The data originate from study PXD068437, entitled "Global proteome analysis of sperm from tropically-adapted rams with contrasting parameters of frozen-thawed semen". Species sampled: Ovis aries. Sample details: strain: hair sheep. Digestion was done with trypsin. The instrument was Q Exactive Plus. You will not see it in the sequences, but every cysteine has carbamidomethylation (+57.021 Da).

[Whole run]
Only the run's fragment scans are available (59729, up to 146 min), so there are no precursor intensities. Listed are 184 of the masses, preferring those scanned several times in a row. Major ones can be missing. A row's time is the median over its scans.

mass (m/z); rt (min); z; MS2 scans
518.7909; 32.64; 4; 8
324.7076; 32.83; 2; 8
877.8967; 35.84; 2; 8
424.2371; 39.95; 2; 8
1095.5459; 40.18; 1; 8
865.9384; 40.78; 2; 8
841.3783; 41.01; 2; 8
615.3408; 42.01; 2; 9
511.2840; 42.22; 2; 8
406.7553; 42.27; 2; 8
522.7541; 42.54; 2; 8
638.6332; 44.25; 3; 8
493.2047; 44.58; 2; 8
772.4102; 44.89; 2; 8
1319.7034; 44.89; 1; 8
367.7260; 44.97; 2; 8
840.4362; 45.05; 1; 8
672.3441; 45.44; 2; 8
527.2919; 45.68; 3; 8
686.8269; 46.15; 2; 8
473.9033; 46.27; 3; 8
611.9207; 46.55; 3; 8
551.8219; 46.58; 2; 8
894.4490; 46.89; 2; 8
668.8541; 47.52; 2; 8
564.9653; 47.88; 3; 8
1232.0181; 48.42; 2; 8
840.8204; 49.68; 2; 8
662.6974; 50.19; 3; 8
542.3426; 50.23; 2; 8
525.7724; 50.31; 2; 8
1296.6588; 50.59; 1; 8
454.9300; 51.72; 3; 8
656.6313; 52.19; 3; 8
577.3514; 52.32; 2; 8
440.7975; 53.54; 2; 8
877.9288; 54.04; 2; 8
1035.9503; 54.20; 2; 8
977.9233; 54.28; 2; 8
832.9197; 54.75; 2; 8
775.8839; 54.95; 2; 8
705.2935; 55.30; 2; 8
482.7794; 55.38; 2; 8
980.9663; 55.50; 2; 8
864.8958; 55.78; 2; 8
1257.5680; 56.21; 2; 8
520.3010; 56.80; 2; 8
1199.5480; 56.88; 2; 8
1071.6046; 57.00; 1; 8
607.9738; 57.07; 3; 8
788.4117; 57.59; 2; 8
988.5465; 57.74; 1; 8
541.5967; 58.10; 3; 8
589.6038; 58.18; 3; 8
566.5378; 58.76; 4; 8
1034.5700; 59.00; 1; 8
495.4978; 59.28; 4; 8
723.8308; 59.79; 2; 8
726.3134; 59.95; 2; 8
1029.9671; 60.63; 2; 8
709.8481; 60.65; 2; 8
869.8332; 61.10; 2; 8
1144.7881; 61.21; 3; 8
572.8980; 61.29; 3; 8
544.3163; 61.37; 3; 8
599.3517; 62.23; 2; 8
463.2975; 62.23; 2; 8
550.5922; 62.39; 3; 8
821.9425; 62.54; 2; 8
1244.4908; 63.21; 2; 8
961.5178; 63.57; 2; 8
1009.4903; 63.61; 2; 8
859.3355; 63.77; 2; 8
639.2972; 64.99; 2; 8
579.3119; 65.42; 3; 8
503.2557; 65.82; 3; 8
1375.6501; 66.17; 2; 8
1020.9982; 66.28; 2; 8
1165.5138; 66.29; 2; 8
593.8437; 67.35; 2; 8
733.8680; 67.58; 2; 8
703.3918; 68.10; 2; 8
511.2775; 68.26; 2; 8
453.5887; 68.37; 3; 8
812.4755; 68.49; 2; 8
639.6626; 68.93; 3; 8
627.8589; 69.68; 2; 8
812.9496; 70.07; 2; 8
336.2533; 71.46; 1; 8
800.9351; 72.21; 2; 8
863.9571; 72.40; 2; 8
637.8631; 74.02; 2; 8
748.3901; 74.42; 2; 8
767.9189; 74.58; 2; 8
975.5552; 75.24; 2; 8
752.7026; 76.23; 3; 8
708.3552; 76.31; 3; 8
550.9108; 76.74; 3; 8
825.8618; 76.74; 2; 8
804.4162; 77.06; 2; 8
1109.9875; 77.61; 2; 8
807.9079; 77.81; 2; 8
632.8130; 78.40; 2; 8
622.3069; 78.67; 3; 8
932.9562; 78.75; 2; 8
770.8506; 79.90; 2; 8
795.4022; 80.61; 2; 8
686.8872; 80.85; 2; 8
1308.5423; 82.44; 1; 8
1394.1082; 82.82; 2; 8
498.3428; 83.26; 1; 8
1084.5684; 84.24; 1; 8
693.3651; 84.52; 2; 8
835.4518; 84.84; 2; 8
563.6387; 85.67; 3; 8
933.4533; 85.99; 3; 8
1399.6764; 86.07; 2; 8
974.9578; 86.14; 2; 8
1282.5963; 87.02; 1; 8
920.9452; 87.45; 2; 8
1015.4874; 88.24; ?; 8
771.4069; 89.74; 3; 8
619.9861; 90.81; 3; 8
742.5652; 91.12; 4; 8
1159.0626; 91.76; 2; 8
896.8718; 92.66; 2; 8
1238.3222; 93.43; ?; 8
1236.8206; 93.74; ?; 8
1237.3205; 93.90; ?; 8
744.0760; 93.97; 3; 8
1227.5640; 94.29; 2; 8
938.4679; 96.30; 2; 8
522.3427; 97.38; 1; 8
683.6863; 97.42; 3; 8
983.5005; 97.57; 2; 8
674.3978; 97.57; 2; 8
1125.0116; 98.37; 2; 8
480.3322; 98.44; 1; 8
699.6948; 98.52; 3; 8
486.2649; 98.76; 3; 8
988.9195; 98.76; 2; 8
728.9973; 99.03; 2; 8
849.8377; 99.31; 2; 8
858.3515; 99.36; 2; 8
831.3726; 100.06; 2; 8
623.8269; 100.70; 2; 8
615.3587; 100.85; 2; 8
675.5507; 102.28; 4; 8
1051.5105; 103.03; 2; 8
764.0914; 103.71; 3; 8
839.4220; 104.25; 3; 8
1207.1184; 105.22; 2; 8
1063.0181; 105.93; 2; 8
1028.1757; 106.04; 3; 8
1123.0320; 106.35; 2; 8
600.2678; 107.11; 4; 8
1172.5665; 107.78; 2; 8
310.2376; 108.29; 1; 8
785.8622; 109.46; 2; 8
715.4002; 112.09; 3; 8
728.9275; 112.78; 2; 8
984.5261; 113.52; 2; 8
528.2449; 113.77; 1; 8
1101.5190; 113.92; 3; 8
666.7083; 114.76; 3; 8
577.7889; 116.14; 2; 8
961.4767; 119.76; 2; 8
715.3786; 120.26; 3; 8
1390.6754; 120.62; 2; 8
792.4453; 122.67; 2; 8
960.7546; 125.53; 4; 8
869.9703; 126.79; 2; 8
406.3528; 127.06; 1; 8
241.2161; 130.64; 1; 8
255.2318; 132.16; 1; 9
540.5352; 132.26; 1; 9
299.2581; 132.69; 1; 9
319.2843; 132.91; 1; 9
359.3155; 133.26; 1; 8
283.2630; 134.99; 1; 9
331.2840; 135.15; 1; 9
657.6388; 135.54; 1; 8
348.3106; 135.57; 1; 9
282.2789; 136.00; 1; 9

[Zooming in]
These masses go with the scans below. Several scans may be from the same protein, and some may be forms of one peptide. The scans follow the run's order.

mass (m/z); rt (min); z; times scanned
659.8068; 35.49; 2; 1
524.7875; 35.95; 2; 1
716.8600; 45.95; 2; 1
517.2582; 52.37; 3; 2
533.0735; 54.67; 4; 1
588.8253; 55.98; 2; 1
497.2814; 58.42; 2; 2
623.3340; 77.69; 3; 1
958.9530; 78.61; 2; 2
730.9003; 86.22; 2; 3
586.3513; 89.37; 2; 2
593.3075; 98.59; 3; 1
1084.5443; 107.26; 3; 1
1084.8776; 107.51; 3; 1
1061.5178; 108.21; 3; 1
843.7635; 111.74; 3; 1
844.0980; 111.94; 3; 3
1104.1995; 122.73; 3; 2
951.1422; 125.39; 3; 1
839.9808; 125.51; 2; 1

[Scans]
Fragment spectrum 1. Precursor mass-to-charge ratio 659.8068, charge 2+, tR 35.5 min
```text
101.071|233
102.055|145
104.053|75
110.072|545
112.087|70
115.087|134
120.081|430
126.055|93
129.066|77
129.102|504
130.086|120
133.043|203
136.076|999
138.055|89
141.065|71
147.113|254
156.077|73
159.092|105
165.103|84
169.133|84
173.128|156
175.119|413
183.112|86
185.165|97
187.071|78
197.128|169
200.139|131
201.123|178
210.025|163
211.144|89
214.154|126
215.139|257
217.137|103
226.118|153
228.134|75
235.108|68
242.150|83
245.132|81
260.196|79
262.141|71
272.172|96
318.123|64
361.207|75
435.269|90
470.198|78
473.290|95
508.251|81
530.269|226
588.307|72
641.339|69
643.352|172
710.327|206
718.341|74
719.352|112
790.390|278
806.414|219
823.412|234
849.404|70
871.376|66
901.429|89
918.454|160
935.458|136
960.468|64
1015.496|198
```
Likeliest peptide: YGYEYLGNSPR
Match confidence: 99%
Protein: Dynein axonemal heavy chain 7 (DNAH7, A0AC11ES52)
Identified fragments: 102.06 = imm E, 112.09 = imm R-NH3, 136.08 = imm Y, 175.12 = y1, 272.17 = y2, 530.27 = y5, 643.35 = y6, 806.41 = y7, 935.46 = y8

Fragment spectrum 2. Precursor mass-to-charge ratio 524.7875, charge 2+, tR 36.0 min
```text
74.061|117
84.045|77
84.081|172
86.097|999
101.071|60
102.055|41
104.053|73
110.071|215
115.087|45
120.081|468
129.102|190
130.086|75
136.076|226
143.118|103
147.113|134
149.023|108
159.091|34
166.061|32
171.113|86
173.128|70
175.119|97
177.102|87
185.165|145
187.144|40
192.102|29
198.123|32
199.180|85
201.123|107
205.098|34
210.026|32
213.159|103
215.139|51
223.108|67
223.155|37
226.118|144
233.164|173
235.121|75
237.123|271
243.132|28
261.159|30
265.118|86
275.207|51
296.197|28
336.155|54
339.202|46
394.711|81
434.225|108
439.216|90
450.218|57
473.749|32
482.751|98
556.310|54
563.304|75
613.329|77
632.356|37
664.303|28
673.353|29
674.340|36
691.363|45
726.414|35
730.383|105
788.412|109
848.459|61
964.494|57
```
Likeliest peptide: FLPQLSTDK
Match confidence: 99%
Protein: Dynein axonemal heavy chain 7 (DNAH7, A0AC11ES52)
Identified fragments: 74.06 = imm T, 84.05 = imm Q-NH3, 84.08 = imm K-NH3, 86.10 = imm L/I, 101.07 = imm Q, 120.08 = imm F, 129.10 = y1-H2O, 130.09 = y1-NH3, 147.11 = y1, 233.16 = a2, 261.16 = b2, 339.20 = internal LPQ, 394.71 = y7 2+, 450.22 = y4, 563.30 = y5, 673.35 = y6-H2O, 674.34 = y6-NH3, 691.36 = y6, 788.41 = y7

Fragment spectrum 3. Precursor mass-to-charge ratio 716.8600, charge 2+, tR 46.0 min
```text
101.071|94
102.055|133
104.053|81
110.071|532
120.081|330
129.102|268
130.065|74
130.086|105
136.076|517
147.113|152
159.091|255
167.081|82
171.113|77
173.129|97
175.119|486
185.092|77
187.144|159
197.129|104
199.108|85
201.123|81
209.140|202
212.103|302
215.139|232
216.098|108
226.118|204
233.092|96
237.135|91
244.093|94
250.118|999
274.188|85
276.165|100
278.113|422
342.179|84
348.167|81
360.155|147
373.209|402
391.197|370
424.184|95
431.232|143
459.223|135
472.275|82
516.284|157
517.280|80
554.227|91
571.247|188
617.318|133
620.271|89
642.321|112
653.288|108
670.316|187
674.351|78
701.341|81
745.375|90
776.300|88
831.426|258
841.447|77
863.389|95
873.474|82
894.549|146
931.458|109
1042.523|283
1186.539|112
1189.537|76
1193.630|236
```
Likeliest peptide: NYIPNPDFVPEK
Match confidence: 99%
Protein: Dynein axonemal heavy chain 7 (DNAH7, A0AC11ES52)
Identified fragments: 102.06 = imm E, 120.08 = imm F, 129.10 = y1-H2O, 130.09 = y1-NH3, 136.08 = imm Y, 147.11 = y1, 250.12 = a2, 278.11 = b2, 360.16 = internal PDF, 373.21 = y3, 391.20 = b3, 424.18 = internal PNPD, 459.22 = internal PDFV, 472.28 = y4, 571.25 = internal PNPDF, 670.32 = internal PNPDFV, 831.43 = y7, 1042.52 = y9

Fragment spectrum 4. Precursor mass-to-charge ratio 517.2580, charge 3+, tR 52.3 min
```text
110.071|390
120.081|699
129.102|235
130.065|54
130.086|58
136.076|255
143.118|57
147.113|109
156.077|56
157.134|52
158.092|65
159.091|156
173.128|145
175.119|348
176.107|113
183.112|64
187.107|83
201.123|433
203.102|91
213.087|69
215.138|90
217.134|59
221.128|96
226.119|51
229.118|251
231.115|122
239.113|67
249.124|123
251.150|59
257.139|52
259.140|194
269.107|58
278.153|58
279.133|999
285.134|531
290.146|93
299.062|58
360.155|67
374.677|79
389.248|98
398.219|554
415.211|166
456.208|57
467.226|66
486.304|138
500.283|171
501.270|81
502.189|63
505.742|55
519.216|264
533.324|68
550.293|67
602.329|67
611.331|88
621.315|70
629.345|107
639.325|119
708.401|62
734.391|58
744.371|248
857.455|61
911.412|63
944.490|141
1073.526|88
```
Likeliest peptide: VEFTESLDITHMK
Match confidence: 99%
Protein: Dynein axonemal heavy chain 7 (DNAH7, A0AC11ES52)
Identified fragments: 110.07 = imm H, 120.08 = imm F, 129.10 = y1-H2O, 130.09 = y1-NH3, 147.11 = y1, 201.12 = a2, 229.12 = b2, 278.15 = y2, 415.21 = y3, 467.23 = internal DITH, 611.33 = y5-H2O, 629.35 = y5, 744.37 = y6, 857.46 = y7, 944.49 = y8, 1073.53 = y9

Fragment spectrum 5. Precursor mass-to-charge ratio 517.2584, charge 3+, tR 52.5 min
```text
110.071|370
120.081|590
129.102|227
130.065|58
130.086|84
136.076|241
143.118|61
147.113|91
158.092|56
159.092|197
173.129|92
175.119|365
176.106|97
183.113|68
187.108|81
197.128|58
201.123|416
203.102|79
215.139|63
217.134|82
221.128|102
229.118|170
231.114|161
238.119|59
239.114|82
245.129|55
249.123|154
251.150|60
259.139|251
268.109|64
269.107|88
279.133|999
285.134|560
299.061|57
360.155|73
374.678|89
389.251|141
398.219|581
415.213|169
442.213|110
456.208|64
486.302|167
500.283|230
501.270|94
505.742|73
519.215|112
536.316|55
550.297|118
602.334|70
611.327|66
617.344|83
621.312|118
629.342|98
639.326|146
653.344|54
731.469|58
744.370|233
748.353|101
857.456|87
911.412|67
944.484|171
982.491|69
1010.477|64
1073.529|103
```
Same precursor as scan 4 and at about the same time. Recurring here: scan 4's b2, y1, y3, y5, y6, y7, y8 and y9.
Likeliest peptide: VEFTESLDITHMK
Match confidence: 99%
Protein: Dynein axonemal heavy chain 7 (DNAH7, A0AC11ES52)
Identified fragments: 110.07 = imm H, 120.08 = imm F, 129.10 = y1-H2O, 130.09 = y1-NH3, 147.11 = y1, 201.12 = a2, 229.12 = b2, 415.21 = y3, 611.33 = y5-H2O, 629.34 = y5, 744.37 = y6, 857.46 = y7, 944.48 = y8, 1073.53 = y9

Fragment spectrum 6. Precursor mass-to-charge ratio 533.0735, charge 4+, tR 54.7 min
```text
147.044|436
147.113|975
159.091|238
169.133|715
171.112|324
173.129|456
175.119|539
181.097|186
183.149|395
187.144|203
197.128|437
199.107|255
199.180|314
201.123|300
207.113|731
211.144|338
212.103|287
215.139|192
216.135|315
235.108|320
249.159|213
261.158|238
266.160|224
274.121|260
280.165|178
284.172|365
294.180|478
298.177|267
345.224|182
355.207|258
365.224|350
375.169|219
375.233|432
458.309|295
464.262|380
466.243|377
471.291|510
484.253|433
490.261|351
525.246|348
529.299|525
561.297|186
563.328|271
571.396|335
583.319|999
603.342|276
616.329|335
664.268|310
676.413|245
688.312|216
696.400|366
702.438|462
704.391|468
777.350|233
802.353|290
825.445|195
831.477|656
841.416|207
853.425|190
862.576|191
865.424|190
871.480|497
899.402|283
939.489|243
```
Likeliest peptide: SKPTVLKPIILNEIVEAHK
Match confidence: 99%
Protein: Dynein axonemal heavy chain 7 (DNAH7, A0AC11ES52)
Identified fragments: 147.11 = y1, 199.11 = b2-NH3, 216.14 = b2, 266.16 = y2-H2O, 280.17 = internal PTV-H2O, 284.17 = y2, 298.18 = internal PTV, 355.21 = y3, 466.24 = y4-H2O, 484.25 = y4, 583.32 = y5, 696.40 = y6, 825.45 = y7, 939.49 = y8

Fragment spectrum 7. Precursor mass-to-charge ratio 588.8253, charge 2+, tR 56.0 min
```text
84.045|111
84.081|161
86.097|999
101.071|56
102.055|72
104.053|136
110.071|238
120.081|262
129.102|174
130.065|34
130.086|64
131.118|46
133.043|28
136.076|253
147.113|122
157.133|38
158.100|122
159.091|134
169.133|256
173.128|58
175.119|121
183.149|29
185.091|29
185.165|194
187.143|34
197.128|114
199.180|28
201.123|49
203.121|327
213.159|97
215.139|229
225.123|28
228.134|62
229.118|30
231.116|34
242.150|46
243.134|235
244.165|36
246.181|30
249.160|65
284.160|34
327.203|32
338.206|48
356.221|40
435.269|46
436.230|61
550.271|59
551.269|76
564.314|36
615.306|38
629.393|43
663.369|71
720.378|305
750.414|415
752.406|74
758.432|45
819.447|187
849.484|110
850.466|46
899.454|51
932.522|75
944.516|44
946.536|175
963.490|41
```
Likeliest peptide: MVPVSVEFIR
Match confidence: 99%
Protein: Dynein axonemal heavy chain 7 (DNAH7, A0AC11ES52)
Identified fragments: 84.05 = imm E-H2O, 86.10 = imm L/I, 102.06 = imm E, 104.05 = imm M, 120.08 = imm F, 175.12 = y1, 203.12 = a2, 231.12 = b2, 284.16 = internal PVS, 435.27 = y3, 564.31 = y4, 750.41 = y6, 849.48 = y7, 946.54 = y8
Another precursor seems to contribute: ELIVGINGFGR (2+), giving 243.13 = b2, 436.23 = y4, 550.27 = y5, 720.38 = y7, 819.45 = y8

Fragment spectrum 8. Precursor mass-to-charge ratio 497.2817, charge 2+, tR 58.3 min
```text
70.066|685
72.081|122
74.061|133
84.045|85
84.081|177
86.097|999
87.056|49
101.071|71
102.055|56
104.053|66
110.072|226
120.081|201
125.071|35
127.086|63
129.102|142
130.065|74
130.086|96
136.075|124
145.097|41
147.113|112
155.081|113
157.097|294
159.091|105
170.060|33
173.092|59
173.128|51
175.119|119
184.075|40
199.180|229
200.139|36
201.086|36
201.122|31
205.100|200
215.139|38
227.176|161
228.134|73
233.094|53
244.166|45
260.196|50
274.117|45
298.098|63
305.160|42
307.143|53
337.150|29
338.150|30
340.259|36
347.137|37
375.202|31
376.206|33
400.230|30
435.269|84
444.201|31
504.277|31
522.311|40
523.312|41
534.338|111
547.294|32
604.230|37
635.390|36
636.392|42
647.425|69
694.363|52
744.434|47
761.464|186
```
Likeliest peptide: TMNLVLFR
Match confidence: 99%
Protein: Dynein axonemal heavy chain 7 (DNAH7, A0AC11ES52)
Identified fragments: 72.08 = imm V, 74.06 = a1, 86.10 = imm L/I, 87.06 = imm N, 104.05 = imm M, 120.08 = imm F, 175.12 = y1, 205.10 = a2, 233.09 = b2, 305.16 = y2-NH3, 347.14 = b3, 435.27 = y3, 534.34 = y4, 647.43 = y5, 744.43 = y6-NH3, 761.46 = y6

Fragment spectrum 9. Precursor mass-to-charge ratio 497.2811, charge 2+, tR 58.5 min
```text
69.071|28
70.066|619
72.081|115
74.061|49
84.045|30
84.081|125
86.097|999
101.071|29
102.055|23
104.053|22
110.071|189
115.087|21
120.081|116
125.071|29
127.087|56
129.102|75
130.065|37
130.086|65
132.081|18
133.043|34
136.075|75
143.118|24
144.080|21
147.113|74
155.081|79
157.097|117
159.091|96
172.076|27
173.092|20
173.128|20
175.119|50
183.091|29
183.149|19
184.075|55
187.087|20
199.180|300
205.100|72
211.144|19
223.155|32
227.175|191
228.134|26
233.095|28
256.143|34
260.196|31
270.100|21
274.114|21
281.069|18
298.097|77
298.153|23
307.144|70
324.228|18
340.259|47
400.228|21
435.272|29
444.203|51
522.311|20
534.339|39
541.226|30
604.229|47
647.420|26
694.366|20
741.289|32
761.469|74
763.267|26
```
Same precursor as scan 8 and at about the same time. Shared peaks include that scan's b2, y1, y3, y4, y5 and y6.
Likeliest peptide: TMNLVLFR
Match confidence: 99%
Protein: Dynein axonemal heavy chain 7 (DNAH7, A0AC11ES52)
Identified fragments: 72.08 = imm V, 74.06 = a1, 86.10 = imm L/I, 104.05 = imm M, 120.08 = imm F, 175.12 = y1, 205.10 = a2, 233.10 = b2, 435.27 = y3, 534.34 = y4, 647.42 = y5, 761.47 = y6

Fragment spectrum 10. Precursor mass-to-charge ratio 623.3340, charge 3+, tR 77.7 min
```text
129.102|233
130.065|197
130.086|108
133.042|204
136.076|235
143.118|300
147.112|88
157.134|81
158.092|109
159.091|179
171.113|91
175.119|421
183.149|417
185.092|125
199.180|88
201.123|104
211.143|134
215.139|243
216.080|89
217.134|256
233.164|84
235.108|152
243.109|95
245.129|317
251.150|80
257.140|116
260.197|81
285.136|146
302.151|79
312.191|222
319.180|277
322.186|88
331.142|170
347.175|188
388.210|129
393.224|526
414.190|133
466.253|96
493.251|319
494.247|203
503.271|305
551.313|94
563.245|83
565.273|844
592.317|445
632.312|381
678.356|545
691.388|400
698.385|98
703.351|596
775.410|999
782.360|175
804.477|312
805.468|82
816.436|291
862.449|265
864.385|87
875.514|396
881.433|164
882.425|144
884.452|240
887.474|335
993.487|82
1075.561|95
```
Likeliest peptide: NQLHVVLAMSPIGDAFR
Match confidence: 99%
Protein: Dynein axonemal heavy chain 7 (DNAH7, A0AC11ES52)
Identified fragments: 158.09 = y1-NH3, 175.12 = y1, 183.15 = internal PI-CO, 185.09 = internal SP, 211.14 = internal PI, 243.11 = b2, 251.15 = internal LH, 322.19 = y2, 388.21 = y7 2+, 393.22 = y3, 493.25 = b4, 565.27 = y5, 592.32 = b5, 678.36 = y6, 691.39 = b6, 775.41 = y7, 804.48 = b7, 862.45 = y8, 875.51 = b8, 993.49 = y9, 1075.56 = b10-H2O
Another precursor seems to contribute: AVCMLSNTTAIAEAWAR (3+), giving 171.11 = b2, 331.14 = b3, 503.27 = y4, 632.31 = y5, 703.35 = y6, 816.44 = y7, 887.47 = y8

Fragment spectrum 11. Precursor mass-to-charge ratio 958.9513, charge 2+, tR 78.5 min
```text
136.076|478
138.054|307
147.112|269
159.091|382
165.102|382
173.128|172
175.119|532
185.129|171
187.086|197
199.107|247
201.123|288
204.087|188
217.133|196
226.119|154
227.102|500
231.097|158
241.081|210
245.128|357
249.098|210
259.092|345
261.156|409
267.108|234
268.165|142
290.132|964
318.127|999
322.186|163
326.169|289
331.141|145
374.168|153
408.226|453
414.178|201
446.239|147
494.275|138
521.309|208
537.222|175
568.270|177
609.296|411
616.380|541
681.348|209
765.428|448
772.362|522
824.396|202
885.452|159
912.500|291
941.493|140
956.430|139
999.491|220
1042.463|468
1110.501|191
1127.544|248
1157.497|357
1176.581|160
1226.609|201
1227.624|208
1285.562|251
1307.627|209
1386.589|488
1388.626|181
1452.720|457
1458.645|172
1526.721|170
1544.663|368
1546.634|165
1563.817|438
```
Likeliest peptide: MWFPEVQNIYYQGNK
Match confidence: 99%
Protein: Dynein axonemal heavy chain 7 (DNAH7, A0AC11ES52)
Identified fragments: 136.08 = imm Y, 147.11 = y1, 159.09 = imm W, 261.16 = y2, 290.13 = a2, 318.13 = b2, 326.17 = internal PEV, 374.17 = internal FPE, 446.24 = y4, 568.27 = internal PEVQN, 609.30 = y5, 772.36 = y6, 885.45 = y7, 999.49 = y8, 1127.54 = y9, 1226.61 = y10, 1452.72 = y12

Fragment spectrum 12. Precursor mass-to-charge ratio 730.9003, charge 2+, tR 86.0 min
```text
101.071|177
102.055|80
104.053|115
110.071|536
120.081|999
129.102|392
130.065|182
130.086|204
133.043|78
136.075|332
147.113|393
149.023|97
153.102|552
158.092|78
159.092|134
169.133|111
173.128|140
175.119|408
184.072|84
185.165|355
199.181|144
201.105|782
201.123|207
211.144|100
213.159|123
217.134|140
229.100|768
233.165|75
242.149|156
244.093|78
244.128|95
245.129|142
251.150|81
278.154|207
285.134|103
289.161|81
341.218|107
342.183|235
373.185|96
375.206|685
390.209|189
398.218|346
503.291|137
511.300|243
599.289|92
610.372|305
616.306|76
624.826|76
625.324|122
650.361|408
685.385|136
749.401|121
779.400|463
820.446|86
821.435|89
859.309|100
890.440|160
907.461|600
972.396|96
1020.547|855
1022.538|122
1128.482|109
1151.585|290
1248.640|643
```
Likeliest peptide: VIPMLQEFITNR
Match confidence: 99%
Protein: Dynein axonemal heavy chain 7 (DNAH7, A0AC11ES52)
Identified fragments: 101.07 = imm Q, 102.06 = imm E, 104.05 = imm M, 120.08 = imm F, 158.09 = y1-NH3, 175.12 = y1, 185.17 = a2, 213.16 = b2, 289.16 = y2, 342.18 = internal IPM, 373.19 = y3-NH3, 390.21 = y3, 503.29 = y4, 599.29 = internal PMLQE, 616.31 = y10-NH3 2+, 624.83 = y10 2+, 650.36 = y5, 779.40 = y6, 890.44 = y7-NH3, 907.46 = y7, 1020.55 = y8, 1151.59 = y9, 1248.64 = y10

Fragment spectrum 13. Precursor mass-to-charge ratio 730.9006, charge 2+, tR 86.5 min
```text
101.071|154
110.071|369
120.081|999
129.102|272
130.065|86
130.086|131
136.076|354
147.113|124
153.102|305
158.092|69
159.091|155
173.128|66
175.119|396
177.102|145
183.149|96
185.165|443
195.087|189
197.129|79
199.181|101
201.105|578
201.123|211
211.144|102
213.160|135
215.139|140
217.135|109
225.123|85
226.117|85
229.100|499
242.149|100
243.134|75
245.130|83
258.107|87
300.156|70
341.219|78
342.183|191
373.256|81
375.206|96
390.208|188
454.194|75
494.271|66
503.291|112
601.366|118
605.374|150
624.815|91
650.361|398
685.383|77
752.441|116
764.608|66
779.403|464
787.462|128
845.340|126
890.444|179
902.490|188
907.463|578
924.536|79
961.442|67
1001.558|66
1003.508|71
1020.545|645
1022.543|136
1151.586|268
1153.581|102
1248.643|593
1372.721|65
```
The same precursor as scan 12 and at about the same time. Recurring here: scan 12's y4, y5, y6, y7, y8, y9, y10 and y10 2+.
Likeliest peptide: VIPMLQEFITNR
Match confidence: 99%
Protein: Dynein axonemal heavy chain 7 (DNAH7, A0AC11ES52)
Identified fragments: 101.07 = imm Q, 120.08 = imm F, 158.09 = y1-NH3, 175.12 = y1, 183.15 = internal IP-CO, 185.17 = a2, 197.13 = internal IT-H2O, 201.11 = internal PM-CO, 211.14 = internal IP, 213.16 = b2, 215.14 = internal IT, 217.14 = internal ML-CO, 229.10 = internal PM, 242.15 = internal LQ, 245.13 = internal ML, 258.11 = internal QE, 342.18 = internal IPM, 390.21 = y3, 503.29 = y4, 624.82 = y10 2+, 650.36 = y5, 779.40 = y6, 890.44 = y7-NH3, 907.46 = y7, 1003.51 = y8-NH3, 1020.55 = y8, 1151.59 = y9, 1248.64 = y10

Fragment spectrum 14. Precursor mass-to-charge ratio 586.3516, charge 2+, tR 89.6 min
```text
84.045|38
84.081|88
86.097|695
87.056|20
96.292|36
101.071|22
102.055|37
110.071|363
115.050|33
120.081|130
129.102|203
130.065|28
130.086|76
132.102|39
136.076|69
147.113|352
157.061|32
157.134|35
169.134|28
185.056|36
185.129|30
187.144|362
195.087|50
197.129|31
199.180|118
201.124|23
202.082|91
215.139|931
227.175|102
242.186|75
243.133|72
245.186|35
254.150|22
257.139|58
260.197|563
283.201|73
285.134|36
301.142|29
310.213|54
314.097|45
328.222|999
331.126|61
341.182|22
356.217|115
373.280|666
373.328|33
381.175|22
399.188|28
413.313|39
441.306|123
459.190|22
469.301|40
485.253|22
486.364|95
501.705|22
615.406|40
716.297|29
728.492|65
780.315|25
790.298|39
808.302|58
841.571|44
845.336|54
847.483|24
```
Likeliest peptide: SNELLELILK
Match confidence: 99%
Protein: Dynein axonemal heavy chain 7 (DNAH7, A0AC11ES52)
Identified fragments: 84.05 = imm E-H2O, 84.08 = imm K-NH3, 86.10 = imm L/I, 87.06 = imm N, 102.06 = imm E, 129.10 = y1-H2O, 130.09 = y1-NH3, 147.11 = y1, 185.06 = b2-NH3, 202.08 = b2, 242.19 = y2-H2O, 260.20 = y2, 314.10 = b3-NH3, 331.13 = b3, 356.22 = internal ELL, 373.28 = y3, 469.30 = internal LLEL, 486.36 = y4, 615.41 = y5, 728.49 = y6, 841.57 = y7

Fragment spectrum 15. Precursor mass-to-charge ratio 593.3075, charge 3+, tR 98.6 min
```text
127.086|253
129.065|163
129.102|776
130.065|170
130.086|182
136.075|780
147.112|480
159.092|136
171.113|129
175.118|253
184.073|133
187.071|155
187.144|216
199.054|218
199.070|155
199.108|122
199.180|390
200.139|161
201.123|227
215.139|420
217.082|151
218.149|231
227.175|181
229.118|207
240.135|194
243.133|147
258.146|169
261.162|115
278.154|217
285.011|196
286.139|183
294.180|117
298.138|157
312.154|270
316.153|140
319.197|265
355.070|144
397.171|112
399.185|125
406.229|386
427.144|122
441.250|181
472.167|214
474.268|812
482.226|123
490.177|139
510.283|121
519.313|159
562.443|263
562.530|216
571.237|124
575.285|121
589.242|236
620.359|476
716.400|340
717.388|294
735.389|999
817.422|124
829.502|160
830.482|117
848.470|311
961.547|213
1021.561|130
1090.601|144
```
Likeliest peptide: SSEGEVVELIDTISTAK
Match confidence: 98%
Protein: Dynein axonemal heavy chain 7 (DNAH7, A0AC11ES52)
Identified fragments: 129.10 = y1-H2O, 130.09 = y1-NH3, 147.11 = y1, 200.14 = y2-H2O, 201.12 = y2-NH3, 218.15 = y2, 286.14 = internal GEV, 319.20 = y3, 406.23 = y4, 472.17 = b5-H2O, 490.18 = b5, 519.31 = y5, 571.24 = b6-H2O, 589.24 = b6, 620.36 = y6, 735.39 = y7, 848.47 = y8, 961.55 = y9, 1090.60 = y10

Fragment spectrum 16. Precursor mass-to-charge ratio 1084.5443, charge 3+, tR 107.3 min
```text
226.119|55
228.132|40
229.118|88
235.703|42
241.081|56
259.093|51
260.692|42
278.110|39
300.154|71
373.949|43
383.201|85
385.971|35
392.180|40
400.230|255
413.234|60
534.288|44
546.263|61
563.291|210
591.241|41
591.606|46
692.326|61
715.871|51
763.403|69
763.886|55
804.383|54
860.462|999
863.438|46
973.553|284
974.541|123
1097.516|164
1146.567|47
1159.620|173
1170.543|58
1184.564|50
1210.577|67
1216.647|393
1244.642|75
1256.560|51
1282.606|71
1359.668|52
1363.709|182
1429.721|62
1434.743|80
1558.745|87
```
Likeliest peptide: LDLAADKIEQFNAEEEAFGWLPSIYPQR via the M+1 peak
Match confidence: 98%
Protein: Dynein axonemal heavy chain 7 (DNAH7, A0AC11ES52)
Identified fragments: 226.12 = internal PQ, 229.12 = b2, 241.08 = internal EE-H2O, 259.09 = internal EE, 300.15 = internal DLA, 383.20 = y3-NH3, 400.23 = y3, 413.23 = b4, 546.26 = y4-NH3, 563.29 = y4, 763.40 = y6, 860.46 = y7, 973.55 = y8, 1159.62 = y9, 1216.65 = y10, 1244.64 = b11, 1363.71 = y11, 1429.72 = b13, 1434.74 = y12, 1558.75 = b14

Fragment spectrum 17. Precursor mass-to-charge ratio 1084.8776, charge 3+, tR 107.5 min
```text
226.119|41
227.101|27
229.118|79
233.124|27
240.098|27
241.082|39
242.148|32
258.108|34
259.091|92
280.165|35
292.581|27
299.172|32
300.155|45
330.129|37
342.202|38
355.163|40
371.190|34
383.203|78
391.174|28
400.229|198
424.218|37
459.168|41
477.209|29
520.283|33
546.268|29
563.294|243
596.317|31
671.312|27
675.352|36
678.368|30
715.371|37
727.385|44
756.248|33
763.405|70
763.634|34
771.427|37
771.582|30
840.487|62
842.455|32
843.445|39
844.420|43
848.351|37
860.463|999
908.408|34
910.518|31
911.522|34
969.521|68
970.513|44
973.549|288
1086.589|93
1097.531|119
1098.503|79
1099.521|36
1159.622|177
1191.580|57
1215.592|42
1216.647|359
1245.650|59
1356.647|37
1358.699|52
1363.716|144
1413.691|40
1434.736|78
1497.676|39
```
Likeliest peptide: LDLAADKIEQFNAEEEAFGWLPSIYPQR via the M+2 peak
Match confidence: 99%
Protein: Dynein axonemal heavy chain 7 (DNAH7, A0AC11ES52)
Identified fragments: 226.12 = internal PQ, 229.12 = b2, 240.10 = internal EQ-H2O, 241.08 = internal EE-H2O, 258.11 = internal EQ, 259.09 = internal EE, 300.16 = internal DLA, 330.13 = internal AEE, 342.20 = b3, 371.19 = internal IEQ, 383.20 = y3-NH3, 391.17 = internal FGW, 400.23 = y3, 546.27 = y4-NH3, 563.29 = y4, 715.37 = b13 2+, 727.39 = b7, 763.41 = y6, 840.49 = b8, 842.46 = y7-H2O, 843.45 = y7-NH3, 844.42 = b15 2+, 860.46 = y7, 969.52 = b9, 973.55 = y8, 1159.62 = y9, 1216.65 = y10, 1358.70 = b12, 1363.72 = y11, 1434.74 = y12

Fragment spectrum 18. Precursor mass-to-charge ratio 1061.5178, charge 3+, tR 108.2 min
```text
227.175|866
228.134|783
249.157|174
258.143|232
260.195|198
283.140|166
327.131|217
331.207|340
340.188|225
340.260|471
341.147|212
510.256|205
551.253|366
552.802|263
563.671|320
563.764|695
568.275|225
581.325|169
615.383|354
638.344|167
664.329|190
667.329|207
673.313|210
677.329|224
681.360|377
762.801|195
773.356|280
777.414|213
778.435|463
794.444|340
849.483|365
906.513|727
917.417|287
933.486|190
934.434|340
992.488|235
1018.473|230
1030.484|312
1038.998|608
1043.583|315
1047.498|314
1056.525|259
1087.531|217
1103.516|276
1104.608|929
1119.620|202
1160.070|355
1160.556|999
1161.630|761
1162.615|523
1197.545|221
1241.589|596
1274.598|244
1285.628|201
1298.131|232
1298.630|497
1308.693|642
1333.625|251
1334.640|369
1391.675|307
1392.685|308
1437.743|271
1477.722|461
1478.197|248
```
Likeliest peptide: VQATWLYLEPIFSSPDIMSQMPEEGRR via the M+2 peak
Match confidence: 65%
Not ruled out: VQ(+0.98)ATWLYLEPIFSSPDIMSQMPEEGRR via the M+1 peak, probability 20%
Protein: Dynein axonemal heavy chain 7 (DNAH7, A0AC11ES52)
Identified fragments, assuming the first: 228.13 = b2, 667.33 = y11 2+, 681.36 = b6-H2O, 773.36 = y13 2+, 1030.48 = y18-NH3 2+, 1039.00 = y18 2+, 1087.53 = b9-NH3, 1103.52 = y19 2+, 1160.07 = y20 2+, 1241.59 = y21 2+, 1298.13 = y22 2+, 1298.63 = y22 2+ iso1, 1333.63 = y11, 1334.64 = y11 iso1

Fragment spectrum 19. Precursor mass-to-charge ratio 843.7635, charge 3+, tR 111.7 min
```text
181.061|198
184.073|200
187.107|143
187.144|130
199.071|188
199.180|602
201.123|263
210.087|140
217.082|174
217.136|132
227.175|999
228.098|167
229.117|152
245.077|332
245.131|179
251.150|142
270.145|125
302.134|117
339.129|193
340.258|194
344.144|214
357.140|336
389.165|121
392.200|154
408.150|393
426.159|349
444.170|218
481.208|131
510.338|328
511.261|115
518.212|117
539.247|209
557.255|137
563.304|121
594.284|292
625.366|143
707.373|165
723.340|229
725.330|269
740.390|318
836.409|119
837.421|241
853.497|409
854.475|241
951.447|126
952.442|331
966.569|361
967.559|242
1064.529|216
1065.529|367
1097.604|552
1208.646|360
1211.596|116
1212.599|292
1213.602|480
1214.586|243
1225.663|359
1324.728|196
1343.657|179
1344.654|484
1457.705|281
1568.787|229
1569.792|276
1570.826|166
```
Likeliest peptide: ESGTSILSSVDEVQMLLDDHIIK
Match confidence: 90%
Protein: Dynein axonemal heavy chain 7 (DNAH7, A0AC11ES52)
Identified fragments: 187.14 = y3 2+, 199.07 = b2-H2O, 217.08 = b2, 302.13 = internal SVD, 344.14 = internal VDE, 357.14 = b4-H2O, 389.17 = internal SSVD, 444.17 = b5-H2O, 510.34 = y4, 557.26 = b6-H2O, 625.37 = y5, 740.39 = y6, 966.57 = y8, 1097.60 = y9, 1208.65 = y10-NH3, 1225.66 = y10, 1324.73 = y11, 1568.79 = y13, 1569.79 = y13 iso1

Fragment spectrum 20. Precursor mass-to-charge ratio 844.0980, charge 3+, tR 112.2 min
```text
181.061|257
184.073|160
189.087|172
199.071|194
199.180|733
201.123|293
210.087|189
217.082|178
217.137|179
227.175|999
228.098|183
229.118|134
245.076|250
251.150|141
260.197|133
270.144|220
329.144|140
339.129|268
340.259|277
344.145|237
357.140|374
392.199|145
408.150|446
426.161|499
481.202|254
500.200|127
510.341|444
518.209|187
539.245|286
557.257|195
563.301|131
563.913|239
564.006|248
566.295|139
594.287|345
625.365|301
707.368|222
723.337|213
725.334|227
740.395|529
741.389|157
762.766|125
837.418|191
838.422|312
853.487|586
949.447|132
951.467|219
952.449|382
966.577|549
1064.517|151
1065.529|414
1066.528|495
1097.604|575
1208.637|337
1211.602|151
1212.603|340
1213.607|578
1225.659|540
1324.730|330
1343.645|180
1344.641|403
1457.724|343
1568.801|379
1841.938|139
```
Likeliest peptide: ESGTSILSSVDEVQMLLDDHIIK via the M+1 peak
Match confidence: 99%
Protein: Dynein axonemal heavy chain 7 (DNAH7, A0AC11ES52)
Identified fragments: 189.09 = a2, 199.07 = b2-H2O, 217.08 = b2, 260.20 = y2, 344.15 = internal VDE, 357.14 = b4-H2O, 481.20 = internal LDDH, 510.34 = y4, 557.26 = b6-H2O, 625.37 = y5, 740.40 = y6, 853.49 = y7, 1097.60 = y9, 1208.64 = y10-NH3, 1225.66 = y10, 1324.73 = y11, 1568.80 = y13, 1841.94 = y16

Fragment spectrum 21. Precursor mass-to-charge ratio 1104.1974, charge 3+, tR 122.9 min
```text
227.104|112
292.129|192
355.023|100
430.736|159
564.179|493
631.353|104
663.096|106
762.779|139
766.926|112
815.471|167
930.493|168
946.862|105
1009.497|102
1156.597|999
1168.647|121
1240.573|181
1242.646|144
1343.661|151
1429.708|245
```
Likeliest peptide: KFPALVNCCTIDWFQSWPEDALQAVASR via the M+1 peak
Match confidence: 40%
Not ruled out: KFPALVN(+0.98)CCTIDWFQSWPEDALQAVASR, probability 15%
Protein: Dynein axonemal heavy chain 7 (DNAH7, A0AC11ES52), if the peptide is right
Identified fragments, assuming the first: 227.10 = internal PE, 631.35 = y6, 815.47 = y8, 930.49 = b8, 1156.60 = y11, 1429.71 = y13

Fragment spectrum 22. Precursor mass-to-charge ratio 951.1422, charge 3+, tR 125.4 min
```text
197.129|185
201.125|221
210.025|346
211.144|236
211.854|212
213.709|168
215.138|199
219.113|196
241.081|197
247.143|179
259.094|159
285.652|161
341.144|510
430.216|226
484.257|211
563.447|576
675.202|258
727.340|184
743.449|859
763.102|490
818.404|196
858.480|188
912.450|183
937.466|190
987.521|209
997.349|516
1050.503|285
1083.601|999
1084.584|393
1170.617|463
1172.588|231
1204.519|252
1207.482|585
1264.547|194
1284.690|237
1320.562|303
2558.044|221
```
Likeliest peptide: AFADSNCCAPLIFVLSPGADPMAALLK via the M+2 peak
Match confidence: 90%
Protein: Dynein axonemal heavy chain 7 (DNAH7, A0AC11ES52)
Identified fragments: 219.11 = b2, 341.14 = internal PGAD, 484.26 = internal PMAAL, 743.45 = y7, 858.48 = y8, 997.35 = b9, 1083.60 = y11, 1170.62 = y12, 1207.48 = b11, 1320.56 = b12

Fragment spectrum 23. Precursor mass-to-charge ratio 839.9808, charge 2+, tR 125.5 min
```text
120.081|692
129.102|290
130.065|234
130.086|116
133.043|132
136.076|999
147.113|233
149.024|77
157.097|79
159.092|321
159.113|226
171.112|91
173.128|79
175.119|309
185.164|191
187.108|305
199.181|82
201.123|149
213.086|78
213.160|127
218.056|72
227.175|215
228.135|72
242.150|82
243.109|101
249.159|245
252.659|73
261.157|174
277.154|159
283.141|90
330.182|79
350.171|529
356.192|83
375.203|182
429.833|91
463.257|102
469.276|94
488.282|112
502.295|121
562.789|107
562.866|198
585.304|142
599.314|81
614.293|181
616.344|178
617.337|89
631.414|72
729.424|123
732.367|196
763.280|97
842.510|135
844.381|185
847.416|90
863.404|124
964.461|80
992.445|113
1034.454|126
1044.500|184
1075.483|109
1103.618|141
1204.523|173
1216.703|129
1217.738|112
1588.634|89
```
Likeliest peptide: SVYIINFLLNQLNK
Match confidence: 99%
Protein: Dynein axonemal heavy chain 7 (DNAH7, A0AC11ES52)
Identified fragments: 120.08 = imm F, 129.10 = y1-H2O, 130.09 = y1-NH3, 136.08 = imm Y, 147.11 = y1, 159.11 = a2, 187.11 = b2, 261.16 = y2, 350.17 = b3, 356.19 = internal LNQ, 375.20 = internal INF, 463.26 = b4, 469.28 = internal LLNQ, 502.30 = y4, 599.31 = y5-NH3, 616.34 = y5, 729.42 = y6, 842.51 = y7, 1103.62 = y9, 1216.70 = y10

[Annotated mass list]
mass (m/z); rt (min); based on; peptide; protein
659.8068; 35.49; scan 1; YGYEYLGNSPR; DNAH7
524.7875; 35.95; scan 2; FLPQLSTDK; DNAH7
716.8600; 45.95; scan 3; NYIPNPDFVPEK; DNAH7
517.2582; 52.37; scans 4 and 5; VEFTESLDITHMK; DNAH7
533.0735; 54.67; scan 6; SKPTVLKPIILNEIVEAHK; DNAH7
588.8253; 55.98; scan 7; MVPVSVEFIR; DNAH7
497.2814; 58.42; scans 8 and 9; TMNLVLFR; DNAH7
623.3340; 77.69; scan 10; NQLHVVLAMSPIGDAFR; DNAH7
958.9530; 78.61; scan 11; MWFPEVQNIYYQGNK; DNAH7
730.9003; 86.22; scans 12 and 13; VIPMLQEFITNR; DNAH7
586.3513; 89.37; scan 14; SNELLELILK; DNAH7
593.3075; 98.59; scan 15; SSEGEVVELIDTISTAK; DNAH7
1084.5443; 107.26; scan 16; LDLAADKIEQFNAEEEAFGWLPSIYPQR via the M+1 peak; DNAH7
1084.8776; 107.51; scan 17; LDLAADKIEQFNAEEEAFGWLPSIYPQR via the M+2 peak; DNAH7
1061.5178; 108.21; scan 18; VQATWLYLEPIFSSPDIMSQMPEEGRR via the M+2 peak (uncertain); DNAH7
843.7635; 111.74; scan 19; ESGTSILSSVDEVQMLLDDHIIK; DNAH7
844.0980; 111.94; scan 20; ESGTSILSSVDEVQMLLDDHIIK via the M+1 peak; DNAH7
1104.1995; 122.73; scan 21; KFPALVNCCTIDWFQSWPEDALQAVASR via the M+1 peak (only a guess); DNAH7, if the peptide is right
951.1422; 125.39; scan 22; AFADSNCCAPLIFVLSPGADPMAALLK via the M+2 peak; DNAH7
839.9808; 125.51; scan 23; SVYIINFLLNQLNK; DNAH7

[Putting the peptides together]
- Scans 1, 2, 3, 4, 5, 6, 7, 8, 9, 10, 11, 12, 13, 14, 15, 16, 17, 18, 19, 20, 22 and 23: 17 peptides of Dynein axonemal heavy chain 7 (DNAH7, A0AC11ES52). These scans cover residues 20-28, 330-344, 455-473, 729-756, 924-946, 983-1009, 1046-1055, 1106-1135, 1290-1300, 1789-1798, 1983-1996, 2310-2317, 2467-2483, 2771-2782, 3393-3404 and 3420-3446 of its 4024 residues. Scan 21 may belong here too.